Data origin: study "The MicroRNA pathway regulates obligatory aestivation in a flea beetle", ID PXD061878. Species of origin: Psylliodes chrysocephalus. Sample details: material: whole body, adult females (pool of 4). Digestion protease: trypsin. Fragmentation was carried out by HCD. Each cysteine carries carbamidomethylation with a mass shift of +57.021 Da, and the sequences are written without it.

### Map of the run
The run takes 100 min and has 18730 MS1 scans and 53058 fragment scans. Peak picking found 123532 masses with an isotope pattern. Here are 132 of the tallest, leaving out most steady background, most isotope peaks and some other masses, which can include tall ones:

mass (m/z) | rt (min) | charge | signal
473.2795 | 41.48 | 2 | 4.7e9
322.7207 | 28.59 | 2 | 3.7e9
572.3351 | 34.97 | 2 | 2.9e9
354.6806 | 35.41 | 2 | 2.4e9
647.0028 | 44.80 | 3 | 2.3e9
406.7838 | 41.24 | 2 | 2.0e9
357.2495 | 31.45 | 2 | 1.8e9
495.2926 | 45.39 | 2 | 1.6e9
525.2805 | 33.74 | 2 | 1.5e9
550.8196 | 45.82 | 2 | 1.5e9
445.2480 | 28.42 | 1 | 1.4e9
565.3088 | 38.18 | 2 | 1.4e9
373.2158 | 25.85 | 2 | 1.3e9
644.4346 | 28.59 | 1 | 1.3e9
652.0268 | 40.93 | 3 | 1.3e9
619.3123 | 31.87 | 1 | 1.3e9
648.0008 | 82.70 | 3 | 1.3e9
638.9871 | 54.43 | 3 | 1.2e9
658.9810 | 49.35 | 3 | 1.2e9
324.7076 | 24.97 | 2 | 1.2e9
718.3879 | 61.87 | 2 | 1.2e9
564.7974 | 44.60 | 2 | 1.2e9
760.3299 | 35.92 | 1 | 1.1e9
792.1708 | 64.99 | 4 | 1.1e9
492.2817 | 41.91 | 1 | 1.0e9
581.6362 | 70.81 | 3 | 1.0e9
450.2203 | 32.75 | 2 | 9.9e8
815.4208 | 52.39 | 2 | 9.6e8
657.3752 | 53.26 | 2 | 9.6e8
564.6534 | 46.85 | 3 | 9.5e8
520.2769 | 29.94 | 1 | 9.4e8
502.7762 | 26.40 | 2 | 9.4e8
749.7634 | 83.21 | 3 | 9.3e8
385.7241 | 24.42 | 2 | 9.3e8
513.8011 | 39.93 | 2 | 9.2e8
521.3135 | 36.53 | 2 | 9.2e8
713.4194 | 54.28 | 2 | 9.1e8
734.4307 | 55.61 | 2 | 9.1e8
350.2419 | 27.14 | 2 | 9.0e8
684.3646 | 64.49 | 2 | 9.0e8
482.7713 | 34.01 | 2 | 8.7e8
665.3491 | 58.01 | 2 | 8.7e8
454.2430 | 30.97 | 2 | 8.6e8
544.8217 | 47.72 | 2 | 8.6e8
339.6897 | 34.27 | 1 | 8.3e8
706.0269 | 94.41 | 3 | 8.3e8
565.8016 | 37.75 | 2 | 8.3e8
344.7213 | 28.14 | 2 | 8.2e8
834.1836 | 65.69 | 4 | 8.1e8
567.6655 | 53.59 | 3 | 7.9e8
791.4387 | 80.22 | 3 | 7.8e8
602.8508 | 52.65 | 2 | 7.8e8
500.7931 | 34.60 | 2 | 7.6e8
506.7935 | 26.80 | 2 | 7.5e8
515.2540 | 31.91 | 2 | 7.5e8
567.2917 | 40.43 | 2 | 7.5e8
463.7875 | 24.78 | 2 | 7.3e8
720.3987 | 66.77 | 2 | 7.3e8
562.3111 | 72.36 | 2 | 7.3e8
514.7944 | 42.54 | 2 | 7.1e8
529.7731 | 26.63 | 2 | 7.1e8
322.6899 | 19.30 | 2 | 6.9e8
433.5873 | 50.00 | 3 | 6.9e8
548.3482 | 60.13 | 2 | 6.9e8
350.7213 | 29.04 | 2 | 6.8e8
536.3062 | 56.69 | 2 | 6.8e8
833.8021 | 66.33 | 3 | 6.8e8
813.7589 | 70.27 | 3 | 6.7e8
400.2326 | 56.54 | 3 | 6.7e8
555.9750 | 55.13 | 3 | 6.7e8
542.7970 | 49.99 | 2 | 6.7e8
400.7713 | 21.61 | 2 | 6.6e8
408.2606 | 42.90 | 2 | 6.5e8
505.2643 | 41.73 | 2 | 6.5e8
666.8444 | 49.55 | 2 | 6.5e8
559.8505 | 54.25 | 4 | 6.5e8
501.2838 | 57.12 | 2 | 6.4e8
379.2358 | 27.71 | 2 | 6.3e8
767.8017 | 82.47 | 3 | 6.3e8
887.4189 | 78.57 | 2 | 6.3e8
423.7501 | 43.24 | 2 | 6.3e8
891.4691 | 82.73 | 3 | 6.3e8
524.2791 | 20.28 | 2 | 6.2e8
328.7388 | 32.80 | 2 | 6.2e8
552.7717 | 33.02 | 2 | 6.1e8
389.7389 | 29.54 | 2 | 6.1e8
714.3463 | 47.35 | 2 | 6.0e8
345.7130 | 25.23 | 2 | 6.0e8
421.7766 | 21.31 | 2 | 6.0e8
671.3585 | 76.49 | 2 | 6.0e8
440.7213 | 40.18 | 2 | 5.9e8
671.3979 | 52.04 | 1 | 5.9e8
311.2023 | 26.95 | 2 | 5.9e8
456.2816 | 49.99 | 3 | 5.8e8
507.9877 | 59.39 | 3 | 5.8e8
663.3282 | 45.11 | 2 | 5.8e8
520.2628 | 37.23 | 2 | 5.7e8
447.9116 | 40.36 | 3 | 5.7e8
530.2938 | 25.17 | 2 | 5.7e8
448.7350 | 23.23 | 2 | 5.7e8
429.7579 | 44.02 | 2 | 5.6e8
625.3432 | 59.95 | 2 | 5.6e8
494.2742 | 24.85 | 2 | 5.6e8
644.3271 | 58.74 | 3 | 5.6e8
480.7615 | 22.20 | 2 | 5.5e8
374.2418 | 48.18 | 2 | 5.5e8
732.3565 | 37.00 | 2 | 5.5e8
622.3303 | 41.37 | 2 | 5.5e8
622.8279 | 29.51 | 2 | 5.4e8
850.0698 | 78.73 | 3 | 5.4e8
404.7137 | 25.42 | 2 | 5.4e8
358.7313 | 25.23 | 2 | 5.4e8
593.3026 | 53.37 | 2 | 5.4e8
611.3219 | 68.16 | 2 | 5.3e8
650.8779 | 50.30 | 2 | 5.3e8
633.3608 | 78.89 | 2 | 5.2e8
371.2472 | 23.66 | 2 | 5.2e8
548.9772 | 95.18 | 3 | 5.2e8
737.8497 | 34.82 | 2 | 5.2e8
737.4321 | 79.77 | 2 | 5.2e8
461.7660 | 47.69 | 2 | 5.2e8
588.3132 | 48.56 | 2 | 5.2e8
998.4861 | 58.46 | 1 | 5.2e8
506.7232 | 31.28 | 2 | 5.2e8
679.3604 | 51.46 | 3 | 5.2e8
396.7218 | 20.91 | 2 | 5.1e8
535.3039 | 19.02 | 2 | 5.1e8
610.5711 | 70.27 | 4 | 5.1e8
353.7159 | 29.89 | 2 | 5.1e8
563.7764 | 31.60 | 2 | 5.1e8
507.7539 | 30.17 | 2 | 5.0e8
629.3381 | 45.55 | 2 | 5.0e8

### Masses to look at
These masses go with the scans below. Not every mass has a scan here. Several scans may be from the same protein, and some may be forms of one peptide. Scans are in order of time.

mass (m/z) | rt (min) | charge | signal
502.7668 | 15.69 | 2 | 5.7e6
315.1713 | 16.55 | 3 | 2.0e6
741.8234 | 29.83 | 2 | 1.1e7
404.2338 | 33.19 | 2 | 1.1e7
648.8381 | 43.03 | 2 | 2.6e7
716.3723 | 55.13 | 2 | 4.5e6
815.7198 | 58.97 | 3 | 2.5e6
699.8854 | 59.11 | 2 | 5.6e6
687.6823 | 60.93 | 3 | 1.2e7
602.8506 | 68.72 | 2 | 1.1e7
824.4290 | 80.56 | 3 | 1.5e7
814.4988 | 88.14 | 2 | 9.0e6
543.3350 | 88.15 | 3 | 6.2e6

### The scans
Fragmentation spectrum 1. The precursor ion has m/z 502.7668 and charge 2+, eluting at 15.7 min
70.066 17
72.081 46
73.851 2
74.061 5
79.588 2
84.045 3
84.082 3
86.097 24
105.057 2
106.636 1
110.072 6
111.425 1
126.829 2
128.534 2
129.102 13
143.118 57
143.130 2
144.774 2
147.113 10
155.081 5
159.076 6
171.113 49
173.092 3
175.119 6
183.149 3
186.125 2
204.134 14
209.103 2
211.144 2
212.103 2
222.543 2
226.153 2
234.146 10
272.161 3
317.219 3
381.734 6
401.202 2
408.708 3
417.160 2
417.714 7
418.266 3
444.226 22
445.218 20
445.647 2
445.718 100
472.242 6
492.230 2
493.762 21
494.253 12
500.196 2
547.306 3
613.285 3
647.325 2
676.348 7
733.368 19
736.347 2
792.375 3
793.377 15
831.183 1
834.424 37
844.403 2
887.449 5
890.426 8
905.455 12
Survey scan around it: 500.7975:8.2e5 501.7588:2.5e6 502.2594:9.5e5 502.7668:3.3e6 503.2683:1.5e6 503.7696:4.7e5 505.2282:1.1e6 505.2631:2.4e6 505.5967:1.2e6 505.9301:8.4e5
Fragment ions: {"147.11": "y1 +K", "204.13": "y2 +G", "317.22": "y3 +I", "418.27": "y4 +T", "547.31": "y5 +E", "676.35": "y6 +E", "733.37": "y7 +G", "834.42": "y8 +T", "417.71": "y8^2", "905.46": "y9 +A", "171.11": "b2 +VA", "272.16": "b3 +T", "129.10": "y1-H2O", "186.13": "y2-H2O", "408.71": "y8-H2O^2", "887.45": "y9-H2O", "444.23": "y9-H2O^2", "143.12": "a2", "493.76": "precursor-H2O^2", "494.25": "precursor-NH3^2", "155.08": "int. AT-H2O", "159.08": "int. TG", "173.09": "int. AT", "401.20": "int. ETIG", "417.16": "int. TGEE", "72.08": "V immonium", "74.06": "T immonium", "84.05": "E-H2O immonium", "84.08": "K-NH3 immonium", "86.10": "L/I immonium"}
Candidates:
1) VATGEETIGK | 0.99
From: SCP domain-containing protein (PSYICH_LOCUS8353, A0A9P0CWV3)

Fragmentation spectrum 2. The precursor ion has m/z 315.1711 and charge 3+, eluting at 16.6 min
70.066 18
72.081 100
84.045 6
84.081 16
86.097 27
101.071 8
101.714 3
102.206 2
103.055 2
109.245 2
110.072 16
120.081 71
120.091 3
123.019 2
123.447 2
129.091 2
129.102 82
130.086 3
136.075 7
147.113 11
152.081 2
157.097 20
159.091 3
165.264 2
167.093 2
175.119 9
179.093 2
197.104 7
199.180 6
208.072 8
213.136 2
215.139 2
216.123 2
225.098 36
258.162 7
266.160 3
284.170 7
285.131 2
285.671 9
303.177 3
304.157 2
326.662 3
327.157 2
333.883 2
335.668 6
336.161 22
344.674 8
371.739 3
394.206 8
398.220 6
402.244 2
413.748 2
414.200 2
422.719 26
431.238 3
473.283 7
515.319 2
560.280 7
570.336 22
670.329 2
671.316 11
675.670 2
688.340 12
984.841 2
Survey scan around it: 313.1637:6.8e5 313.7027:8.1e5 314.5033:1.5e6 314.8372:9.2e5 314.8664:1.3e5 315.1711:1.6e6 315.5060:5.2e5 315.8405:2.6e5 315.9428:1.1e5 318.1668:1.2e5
Fragment ions: {"147.11": "y1 +K", "284.17": "y2 +H", "431.24": "y3 +F", "216.12": "y3^2", "560.28": "y4 +E", "688.34": "y5 +Q", "344.67": "y5^2", "394.21": "y6^2 +V", "422.72": "y7^2 +G", "157.10": "b2 +VG", "130.09": "y1-NH3", "266.16": "y2-H2O", "670.33": "y5-H2O", "671.32": "y5-NH3", "335.67": "y5-H2O^2", "336.16": "y5-NH3^2", "414.20": "y7-NH3^2", "129.10": "a2", "285.13": "int. FH", "72.08": "V immonium", "84.05": "E-H2O immonium", "84.08": "K-NH3 immonium", "101.07": "Q immonium", "110.07": "H immonium", "120.08": "F immonium"}
Candidates:
1) VGVQEFHK | 0.99
From: MICOS complex subunit (PSYICH_LOCUS14930, A0A9P0GNQ3)

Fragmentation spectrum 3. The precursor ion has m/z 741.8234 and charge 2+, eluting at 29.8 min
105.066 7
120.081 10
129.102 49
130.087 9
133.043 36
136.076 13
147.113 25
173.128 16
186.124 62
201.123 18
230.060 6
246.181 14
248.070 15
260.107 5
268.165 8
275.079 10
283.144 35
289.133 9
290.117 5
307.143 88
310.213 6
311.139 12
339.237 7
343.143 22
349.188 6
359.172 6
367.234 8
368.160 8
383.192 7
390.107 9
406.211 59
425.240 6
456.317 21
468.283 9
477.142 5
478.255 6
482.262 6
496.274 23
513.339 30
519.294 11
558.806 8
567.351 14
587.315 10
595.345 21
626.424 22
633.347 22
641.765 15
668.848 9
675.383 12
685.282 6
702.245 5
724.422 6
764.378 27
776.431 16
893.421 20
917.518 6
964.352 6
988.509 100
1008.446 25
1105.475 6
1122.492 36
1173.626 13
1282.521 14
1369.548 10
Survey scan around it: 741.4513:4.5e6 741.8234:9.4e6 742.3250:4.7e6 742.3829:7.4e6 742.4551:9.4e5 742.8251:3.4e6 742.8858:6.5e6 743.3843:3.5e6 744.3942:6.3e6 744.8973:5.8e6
Fragment ions: {"147.11": "y1 +K", "307.14": "y2 +C", "406.21": "y3 +V", "519.29": "y4 +I", "764.38": "y6 +MN", "893.42": "y7 +E", "1008.45": "y8 +D", "1122.49": "y9 +N", "1282.52": "y10 +C", "641.77": "y10^2", "1369.55": "y11 +S", "685.28": "y11^2", "201.12": "b2 +LS", "964.35": "b8", "129.10": "y1-H2O", "130.09": "y1-NH3", "289.13": "y2-H2O", "290.12": "y2-NH3", "343.14": "b3-H2O", "702.25": "b6-NH3", "173.13": "a2", "359.17": "int. MNI", "390.11": "int. CND", "477.14": "int. SCND", "133.04": "C(cam) immonium"}
Candidates:
1) LSCNDEMNIVCK | 0.99
From: SCP domain-containing protein (PSYICH_LOCUS8353, A0A9P0CWV3)
Probable second peptide in the scan: FYGKPDTPFGQVK [z=2] - y2 246.18, b2 311.14, b3 368.16, y6 675.38, y7 776.43, y9 988.51, y11 1173.63

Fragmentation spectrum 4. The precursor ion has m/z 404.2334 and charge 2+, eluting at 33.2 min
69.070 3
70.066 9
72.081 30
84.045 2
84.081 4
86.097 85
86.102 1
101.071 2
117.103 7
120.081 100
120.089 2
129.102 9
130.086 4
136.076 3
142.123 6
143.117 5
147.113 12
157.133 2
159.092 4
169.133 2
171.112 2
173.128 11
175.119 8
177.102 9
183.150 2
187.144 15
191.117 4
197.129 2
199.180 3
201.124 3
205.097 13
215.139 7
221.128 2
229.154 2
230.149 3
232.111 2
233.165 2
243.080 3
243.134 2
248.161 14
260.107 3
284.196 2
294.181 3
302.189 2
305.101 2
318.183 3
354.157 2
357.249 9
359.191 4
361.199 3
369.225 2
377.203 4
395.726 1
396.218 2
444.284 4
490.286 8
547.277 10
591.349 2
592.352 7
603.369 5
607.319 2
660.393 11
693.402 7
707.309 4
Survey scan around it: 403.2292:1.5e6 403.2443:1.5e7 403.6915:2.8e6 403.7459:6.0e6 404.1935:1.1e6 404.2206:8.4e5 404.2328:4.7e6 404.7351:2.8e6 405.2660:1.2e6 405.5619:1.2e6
Fragment ions: {"147.11": "y1 +K", "248.16": "y2 +T", "377.20": "y3 +E", "490.29": "y4 +L", "603.37": "y5 +L", "302.19": "y5^2", "660.39": "y6 +G", "205.10": "b2 +FG", "318.18": "b3 +L", "129.10": "y1-H2O", "130.09": "y1-NH3", "230.15": "y2-H2O", "359.19": "y3-H2O", "177.10": "a2", "143.12": "int. GL-CO", "171.11": "int. GL", "215.14": "int. LE-CO", "243.13": "int. LE", "284.20": "int. GLL", "84.05": "E-H2O immonium", "84.08": "K-NH3 immonium", "86.10": "L/I immonium", "120.08": "F immonium"}
Candidates:
1) FGLLETK | 0.95
From: Cytochrome P450 (PSYICH_LOCUS11679, A0A9P0D363)

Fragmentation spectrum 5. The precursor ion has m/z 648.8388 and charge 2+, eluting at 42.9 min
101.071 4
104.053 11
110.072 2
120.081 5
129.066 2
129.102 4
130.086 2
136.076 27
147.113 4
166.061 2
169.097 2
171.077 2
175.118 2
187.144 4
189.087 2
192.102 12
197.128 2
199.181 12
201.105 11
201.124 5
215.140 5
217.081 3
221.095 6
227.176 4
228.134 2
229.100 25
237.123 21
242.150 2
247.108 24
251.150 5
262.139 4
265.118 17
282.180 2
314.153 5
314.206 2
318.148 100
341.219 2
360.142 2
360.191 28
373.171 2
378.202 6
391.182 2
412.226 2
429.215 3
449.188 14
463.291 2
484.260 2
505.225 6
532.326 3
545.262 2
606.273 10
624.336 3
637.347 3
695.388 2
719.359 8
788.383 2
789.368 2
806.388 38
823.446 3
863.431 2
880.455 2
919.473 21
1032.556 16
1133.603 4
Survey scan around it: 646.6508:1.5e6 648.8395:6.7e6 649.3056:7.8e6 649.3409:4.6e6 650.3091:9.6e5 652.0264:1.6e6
Fragment ions: {"147.11": "y1 +K", "262.14": "y2 +D", "391.18": "y3 +E", "505.23": "y4 +N", "606.27": "y5 +T", "719.36": "y6 +L", "806.39": "y7 +S", "919.47": "y8 +I", "1032.56": "y9 +L", "1133.60": "y10 +T", "265.12": "b2 +YT", "378.20": "b3 +L", "129.10": "y1-H2O", "130.09": "y1-NH3", "373.17": "y3-H2O", "788.38": "y7-H2O", "789.37": "y7-NH3", "247.11": "b2-H2O", "360.19": "b3-H2O", "237.12": "a2", "187.14": "int. TL-CO", "197.13": "int. TL-H2O", "199.18": "int. LI-CO", "201.12": "int. IS", "215.14": "int. TL", "227.18": "int. LI", "314.21": "int. LIS", "136.08": "Y immonium"}
Candidates:
1) YTLISLTNEDK | 0.99
From: SCP domain-containing protein (PSYICH_LOCUS8353, A0A9P0CWV3)

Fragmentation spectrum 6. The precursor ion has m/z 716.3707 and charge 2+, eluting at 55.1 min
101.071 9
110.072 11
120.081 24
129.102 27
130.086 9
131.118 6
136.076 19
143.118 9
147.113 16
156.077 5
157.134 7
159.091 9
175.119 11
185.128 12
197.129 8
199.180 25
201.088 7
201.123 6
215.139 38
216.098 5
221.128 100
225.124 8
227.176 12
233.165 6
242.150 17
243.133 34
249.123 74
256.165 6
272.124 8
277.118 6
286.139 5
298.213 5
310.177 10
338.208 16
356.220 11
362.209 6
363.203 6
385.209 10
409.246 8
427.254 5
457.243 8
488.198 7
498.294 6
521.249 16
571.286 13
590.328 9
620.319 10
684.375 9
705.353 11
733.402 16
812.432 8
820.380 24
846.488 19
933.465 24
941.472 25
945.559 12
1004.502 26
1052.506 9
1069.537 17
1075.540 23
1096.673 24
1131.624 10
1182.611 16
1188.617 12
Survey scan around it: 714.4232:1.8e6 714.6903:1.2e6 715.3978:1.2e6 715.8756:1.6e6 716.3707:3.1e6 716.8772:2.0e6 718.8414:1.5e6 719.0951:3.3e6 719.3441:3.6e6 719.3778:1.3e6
Fragment ions: {"147.11": "y1 +K", "310.18": "y2 +Y", "457.24": "y3 +F", "571.29": "y4 +N", "684.38": "y5 +L", "812.43": "y6 +Q", "941.47": "y7 +E", "1069.54": "y8 +Q", "1182.61": "y9 +L", "249.12": "b2 +TF", "362.21": "b3 +L", "129.10": "y1-H2O", "130.09": "y1-NH3", "1052.51": "y8-NH3", "221.13": "a2", "101.07": "Q immonium", "120.08": "F immonium", "136.08": "Y immonium"}
Candidates:
1) TFLQEQLNFYK at M+1 | 0.99
From: Sorting nexin (PSYICH_LOCUS1600, A0A9P0G5F1)

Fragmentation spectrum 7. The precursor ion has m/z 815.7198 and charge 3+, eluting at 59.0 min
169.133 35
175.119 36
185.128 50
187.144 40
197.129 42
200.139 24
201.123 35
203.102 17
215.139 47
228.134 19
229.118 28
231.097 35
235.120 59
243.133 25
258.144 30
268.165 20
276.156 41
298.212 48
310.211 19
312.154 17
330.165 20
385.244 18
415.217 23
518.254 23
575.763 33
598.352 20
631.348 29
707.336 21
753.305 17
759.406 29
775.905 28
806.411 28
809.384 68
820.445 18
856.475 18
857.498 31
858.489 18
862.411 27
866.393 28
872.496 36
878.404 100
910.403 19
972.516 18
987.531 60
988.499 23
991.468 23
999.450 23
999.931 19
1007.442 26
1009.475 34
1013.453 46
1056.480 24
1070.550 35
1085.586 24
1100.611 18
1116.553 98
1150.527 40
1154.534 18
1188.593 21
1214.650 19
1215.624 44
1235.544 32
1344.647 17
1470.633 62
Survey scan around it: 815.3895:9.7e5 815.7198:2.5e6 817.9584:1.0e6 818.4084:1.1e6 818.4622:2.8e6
Fragment ions: {"276.16": "y2 +EK", "753.31": "y6", "866.39": "y7 +L", "1013.45": "y8 +F", "1150.53": "y9 +H", "575.76": "y9^2", "999.45": "y16^2", "235.12": "b2 +HP", "910.40": "b8", "1009.48": "b9 +V", "258.14": "y2-H2O", "991.47": "b9-H2O", "707.34": "b12-H2O^2", "809.38": "precursor-H2O^3", "310.21": "int. PVL"}
Candidates:
1) HPVLSTCDVWVHFLTCTDEK at M+1 | 0.90
From: Sorting nexin (PSYICH_LOCUS1600, A0A9P0G5F1)

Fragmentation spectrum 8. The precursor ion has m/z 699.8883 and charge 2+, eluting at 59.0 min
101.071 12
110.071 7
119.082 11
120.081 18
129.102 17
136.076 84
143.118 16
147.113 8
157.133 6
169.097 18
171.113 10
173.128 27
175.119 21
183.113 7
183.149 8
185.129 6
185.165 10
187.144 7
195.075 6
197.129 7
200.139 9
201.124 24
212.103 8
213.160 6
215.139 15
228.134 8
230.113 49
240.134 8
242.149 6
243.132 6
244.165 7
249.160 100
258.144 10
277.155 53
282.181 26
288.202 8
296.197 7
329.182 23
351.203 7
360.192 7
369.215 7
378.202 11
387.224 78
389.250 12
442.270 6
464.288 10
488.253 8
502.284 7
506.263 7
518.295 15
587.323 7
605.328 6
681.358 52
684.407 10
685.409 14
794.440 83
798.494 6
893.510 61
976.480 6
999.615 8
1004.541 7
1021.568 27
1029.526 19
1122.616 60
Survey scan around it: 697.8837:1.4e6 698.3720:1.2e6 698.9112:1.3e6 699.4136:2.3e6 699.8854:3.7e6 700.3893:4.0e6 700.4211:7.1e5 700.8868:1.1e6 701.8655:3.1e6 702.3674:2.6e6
Fragment ions: {"175.12": "y1 +R", "288.20": "y2 +L", "389.25": "y3 +T", "518.30": "y4 +E", "681.36": "y5 +Y", "794.44": "y6 +I", "893.51": "y7 +V", "1021.57": "y8 +Q", "1122.62": "y9 +T", "277.16": "b2 +YL", "378.20": "b3 +T", "506.26": "b4 +Q", "605.33": "b5 +V", "1004.54": "y8-NH3", "502.28": "y8-H2O^2", "360.19": "b3-H2O", "488.25": "b4-H2O", "587.32": "b5-H2O", "249.16": "a2", "185.17": "int. VI-CO", "187.14": "int. LT-CO", "197.13": "int. LT-H2O", "200.14": "int. QV-CO", "212.10": "int. TQ-H2O", "213.16": "int. VI", "215.14": "int. LT", "228.13": "int. QV", "230.11": "int. TQ", "329.18": "int. TQV", "101.07": "Q immonium", "136.08": "Y immonium"}
Candidates:
1) YLTQVIYETLR | 0.99
From: Cytochrome P450 (PSYICH_LOCUS11679, A0A9P0D363)

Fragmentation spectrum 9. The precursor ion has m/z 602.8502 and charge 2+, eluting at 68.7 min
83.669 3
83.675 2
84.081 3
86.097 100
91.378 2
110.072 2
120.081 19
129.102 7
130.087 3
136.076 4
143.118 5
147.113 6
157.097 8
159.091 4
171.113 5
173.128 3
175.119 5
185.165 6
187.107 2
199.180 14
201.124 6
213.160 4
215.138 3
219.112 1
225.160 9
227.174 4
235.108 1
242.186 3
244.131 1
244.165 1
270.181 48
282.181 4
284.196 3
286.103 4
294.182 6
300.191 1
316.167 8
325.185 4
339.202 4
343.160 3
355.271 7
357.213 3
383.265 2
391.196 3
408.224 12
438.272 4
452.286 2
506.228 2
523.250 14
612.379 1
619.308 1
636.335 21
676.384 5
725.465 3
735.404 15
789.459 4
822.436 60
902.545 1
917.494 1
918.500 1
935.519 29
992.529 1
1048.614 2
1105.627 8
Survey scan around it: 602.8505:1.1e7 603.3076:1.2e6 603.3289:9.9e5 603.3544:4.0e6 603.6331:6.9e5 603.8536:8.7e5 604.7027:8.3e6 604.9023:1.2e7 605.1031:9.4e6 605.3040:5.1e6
Fragment ions: {"147.11": "y1 +K", "294.18": "y2 +F", "408.22": "y3 +N", "523.25": "y4 +D", "636.34": "y5 +L", "735.40": "y6 +V", "822.44": "y7 +S", "935.52": "y8 +I", "1105.63": "y10 +GI", "157.10": "b2 +VG", "270.18": "b3 +I", "383.27": "b4 +I", "130.09": "y1-NH3", "391.20": "y3-NH3", "506.23": "y4-NH3", "619.31": "y5-NH3", "918.50": "y8-NH3", "452.29": "b5-H2O", "129.10": "a2", "242.19": "a3", "355.27": "a4", "143.12": "int. GI-CO", "171.11": "int. GI", "173.13": "int. IS-CO", "185.17": "int. VL-CO", "187.11": "int. SV", "199.18": "int. II-CO", "201.12": "int. IS", "213.16": "int. VL", "227.17": "int. II", "282.18": "int. ISV-H2O", "284.20": "int. GII", "300.19": "int. ISV", "343.16": "int. LDN", "84.08": "K-NH3 immonium", "86.10": "L/I immonium", "120.08": "F immonium"}
Candidates:
1) VGIISVLDNFK | 0.99
From: Cytochrome P450 (PSYICH_LOCUS11679, A0A9P0D363)

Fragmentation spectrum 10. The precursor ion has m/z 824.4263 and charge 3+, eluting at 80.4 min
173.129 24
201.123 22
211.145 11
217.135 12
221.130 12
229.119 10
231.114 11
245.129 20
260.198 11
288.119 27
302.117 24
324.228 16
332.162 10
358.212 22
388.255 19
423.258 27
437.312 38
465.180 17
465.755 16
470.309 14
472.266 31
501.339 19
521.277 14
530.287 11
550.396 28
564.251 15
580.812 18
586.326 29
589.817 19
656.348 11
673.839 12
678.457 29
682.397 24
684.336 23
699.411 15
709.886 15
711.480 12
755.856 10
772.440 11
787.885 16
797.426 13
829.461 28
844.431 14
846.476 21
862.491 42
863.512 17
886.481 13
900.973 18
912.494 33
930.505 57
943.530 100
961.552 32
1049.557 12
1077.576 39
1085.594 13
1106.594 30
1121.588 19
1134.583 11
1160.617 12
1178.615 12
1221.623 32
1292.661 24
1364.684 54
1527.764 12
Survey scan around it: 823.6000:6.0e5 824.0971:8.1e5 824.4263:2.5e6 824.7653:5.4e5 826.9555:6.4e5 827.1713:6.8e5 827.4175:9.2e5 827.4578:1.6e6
Fragment ions: no assignments
Candidates: no reliable match

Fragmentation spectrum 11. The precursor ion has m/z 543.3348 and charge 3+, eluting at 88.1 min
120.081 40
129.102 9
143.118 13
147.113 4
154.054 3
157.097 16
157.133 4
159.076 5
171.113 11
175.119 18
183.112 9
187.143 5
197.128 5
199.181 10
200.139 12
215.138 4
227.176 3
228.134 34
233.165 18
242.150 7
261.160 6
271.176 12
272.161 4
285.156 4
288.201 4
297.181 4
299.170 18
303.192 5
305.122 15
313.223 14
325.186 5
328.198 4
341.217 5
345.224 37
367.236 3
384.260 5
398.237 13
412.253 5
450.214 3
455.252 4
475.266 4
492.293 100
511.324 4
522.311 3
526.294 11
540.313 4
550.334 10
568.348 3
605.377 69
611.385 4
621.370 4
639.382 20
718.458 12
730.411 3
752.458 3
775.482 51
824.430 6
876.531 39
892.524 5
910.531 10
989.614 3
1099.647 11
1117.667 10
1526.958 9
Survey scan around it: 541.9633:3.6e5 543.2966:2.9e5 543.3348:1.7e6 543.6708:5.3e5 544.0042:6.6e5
Fragment ions: {"175.12": "y1 +R", "288.20": "y2 +L", "345.22": "y3 +G", "492.29": "y4 +F", "605.38": "y5 +I", "303.19": "y5^2", "718.46": "y6 +L", "775.48": "y7 +G", "876.53": "y8 +T", "989.61": "y9 +L", "1117.67": "y11 +GA", "157.10": "b2 +VG", "228.13": "b3 +A", "341.22": "b4 +I", "398.24": "b5 +G", "511.32": "b6 +I", "568.35": "b7 +G", "639.38": "b8 +A", "752.46": "b9 +L", "910.53": "b11 +TG", "271.18": "y2-NH3", "328.20": "y3-NH3", "475.27": "y4-NH3", "522.31": "y10-NH3^2", "550.33": "b7-H2O", "621.37": "b8-H2O", "892.52": "b11-H2O", "129.10": "a2", "200.14": "a3", "313.22": "a4", "611.39": "a8", "143.12": "int. IG-CO", "159.08": "int. TG", "171.11": "int. IG", "187.14": "int. LT-CO", "197.13": "int. LT-H2O", "199.18": "int. LI-CO", "215.14": "int. LT", "227.18": "int. LI", "233.17": "int. IF-CO", "242.15": "int. GAI", "261.16": "int. IF", "272.16": "int. LTG", "299.17": "int. GAIG", "120.08": "F immonium"}
Candidates:
1) VGAIGIGALTGLIFGLR | 0.99
From: MICOS complex subunit (PSYICH_LOCUS14930, A0A9P0GNQ3)

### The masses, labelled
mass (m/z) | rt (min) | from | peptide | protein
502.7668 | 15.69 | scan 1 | VATGEETIGK | SCP domain-containing protein (A0A9P0CWV3)
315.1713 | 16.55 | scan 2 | VGVQEFHK | MICOS complex subunit (A0A9P0GNQ3)
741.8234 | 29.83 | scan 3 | LSCNDEMNIVCK | SCP domain-containing protein (A0A9P0CWV3)
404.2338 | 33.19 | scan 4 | FGLLETK | Cytochrome P450 (A0A9P0D363)
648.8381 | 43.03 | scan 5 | YTLISLTNEDK | SCP domain-containing protein (A0A9P0CWV3)
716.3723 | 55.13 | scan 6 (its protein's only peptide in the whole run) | TFLQEQLNFYK at M+1 | Sorting nexin (A0A9P0G5F1) (rests on one peptide)
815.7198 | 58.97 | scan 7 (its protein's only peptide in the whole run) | HPVLSTCDVWVHFLTCTDEK at M+1 | Sorting nexin (A0A9P0G5F1) (rests on one peptide)
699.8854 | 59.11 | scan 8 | YLTQVIYETLR | Cytochrome P450 (A0A9P0D363)
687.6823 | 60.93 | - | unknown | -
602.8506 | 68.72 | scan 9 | VGIISVLDNFK | Cytochrome P450 (A0A9P0D363)
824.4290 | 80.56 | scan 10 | unknown | -
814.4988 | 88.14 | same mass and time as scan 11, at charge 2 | VGAIGIGALTGLIFGLR | MICOS complex subunit (A0A9P0GNQ3)
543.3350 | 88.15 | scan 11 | VGAIGIGALTGLIFGLR | MICOS complex subunit (A0A9P0GNQ3)

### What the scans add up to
- Scans 1, 3 and 5: 3 peptides of SCP domain-containing protein (PSYICH_LOCUS8353, A0A9P0CWV3). These scans cover residues 25-36, 52-62 and 76-85 of its 252 residues.
- Scans 2 and 11: 2 peptides of MICOS complex subunit (PSYICH_LOCUS14930, A0A9P0GNQ3). These scans cover residues 91-98 and 120-136 of its 243 residues.
- Scans 4, 8 and 9: 3 peptides of Cytochrome P450 (PSYICH_LOCUS11679, A0A9P0D363). These scans cover residues 370-380 and 464-481 of its 515 residues.
- Scans 6 and 7: 2 peptides of Sorting nexin (PSYICH_LOCUS1600, A0A9P0G5F1). These scans cover residues 285-304 and 510-520 of its 534 residues.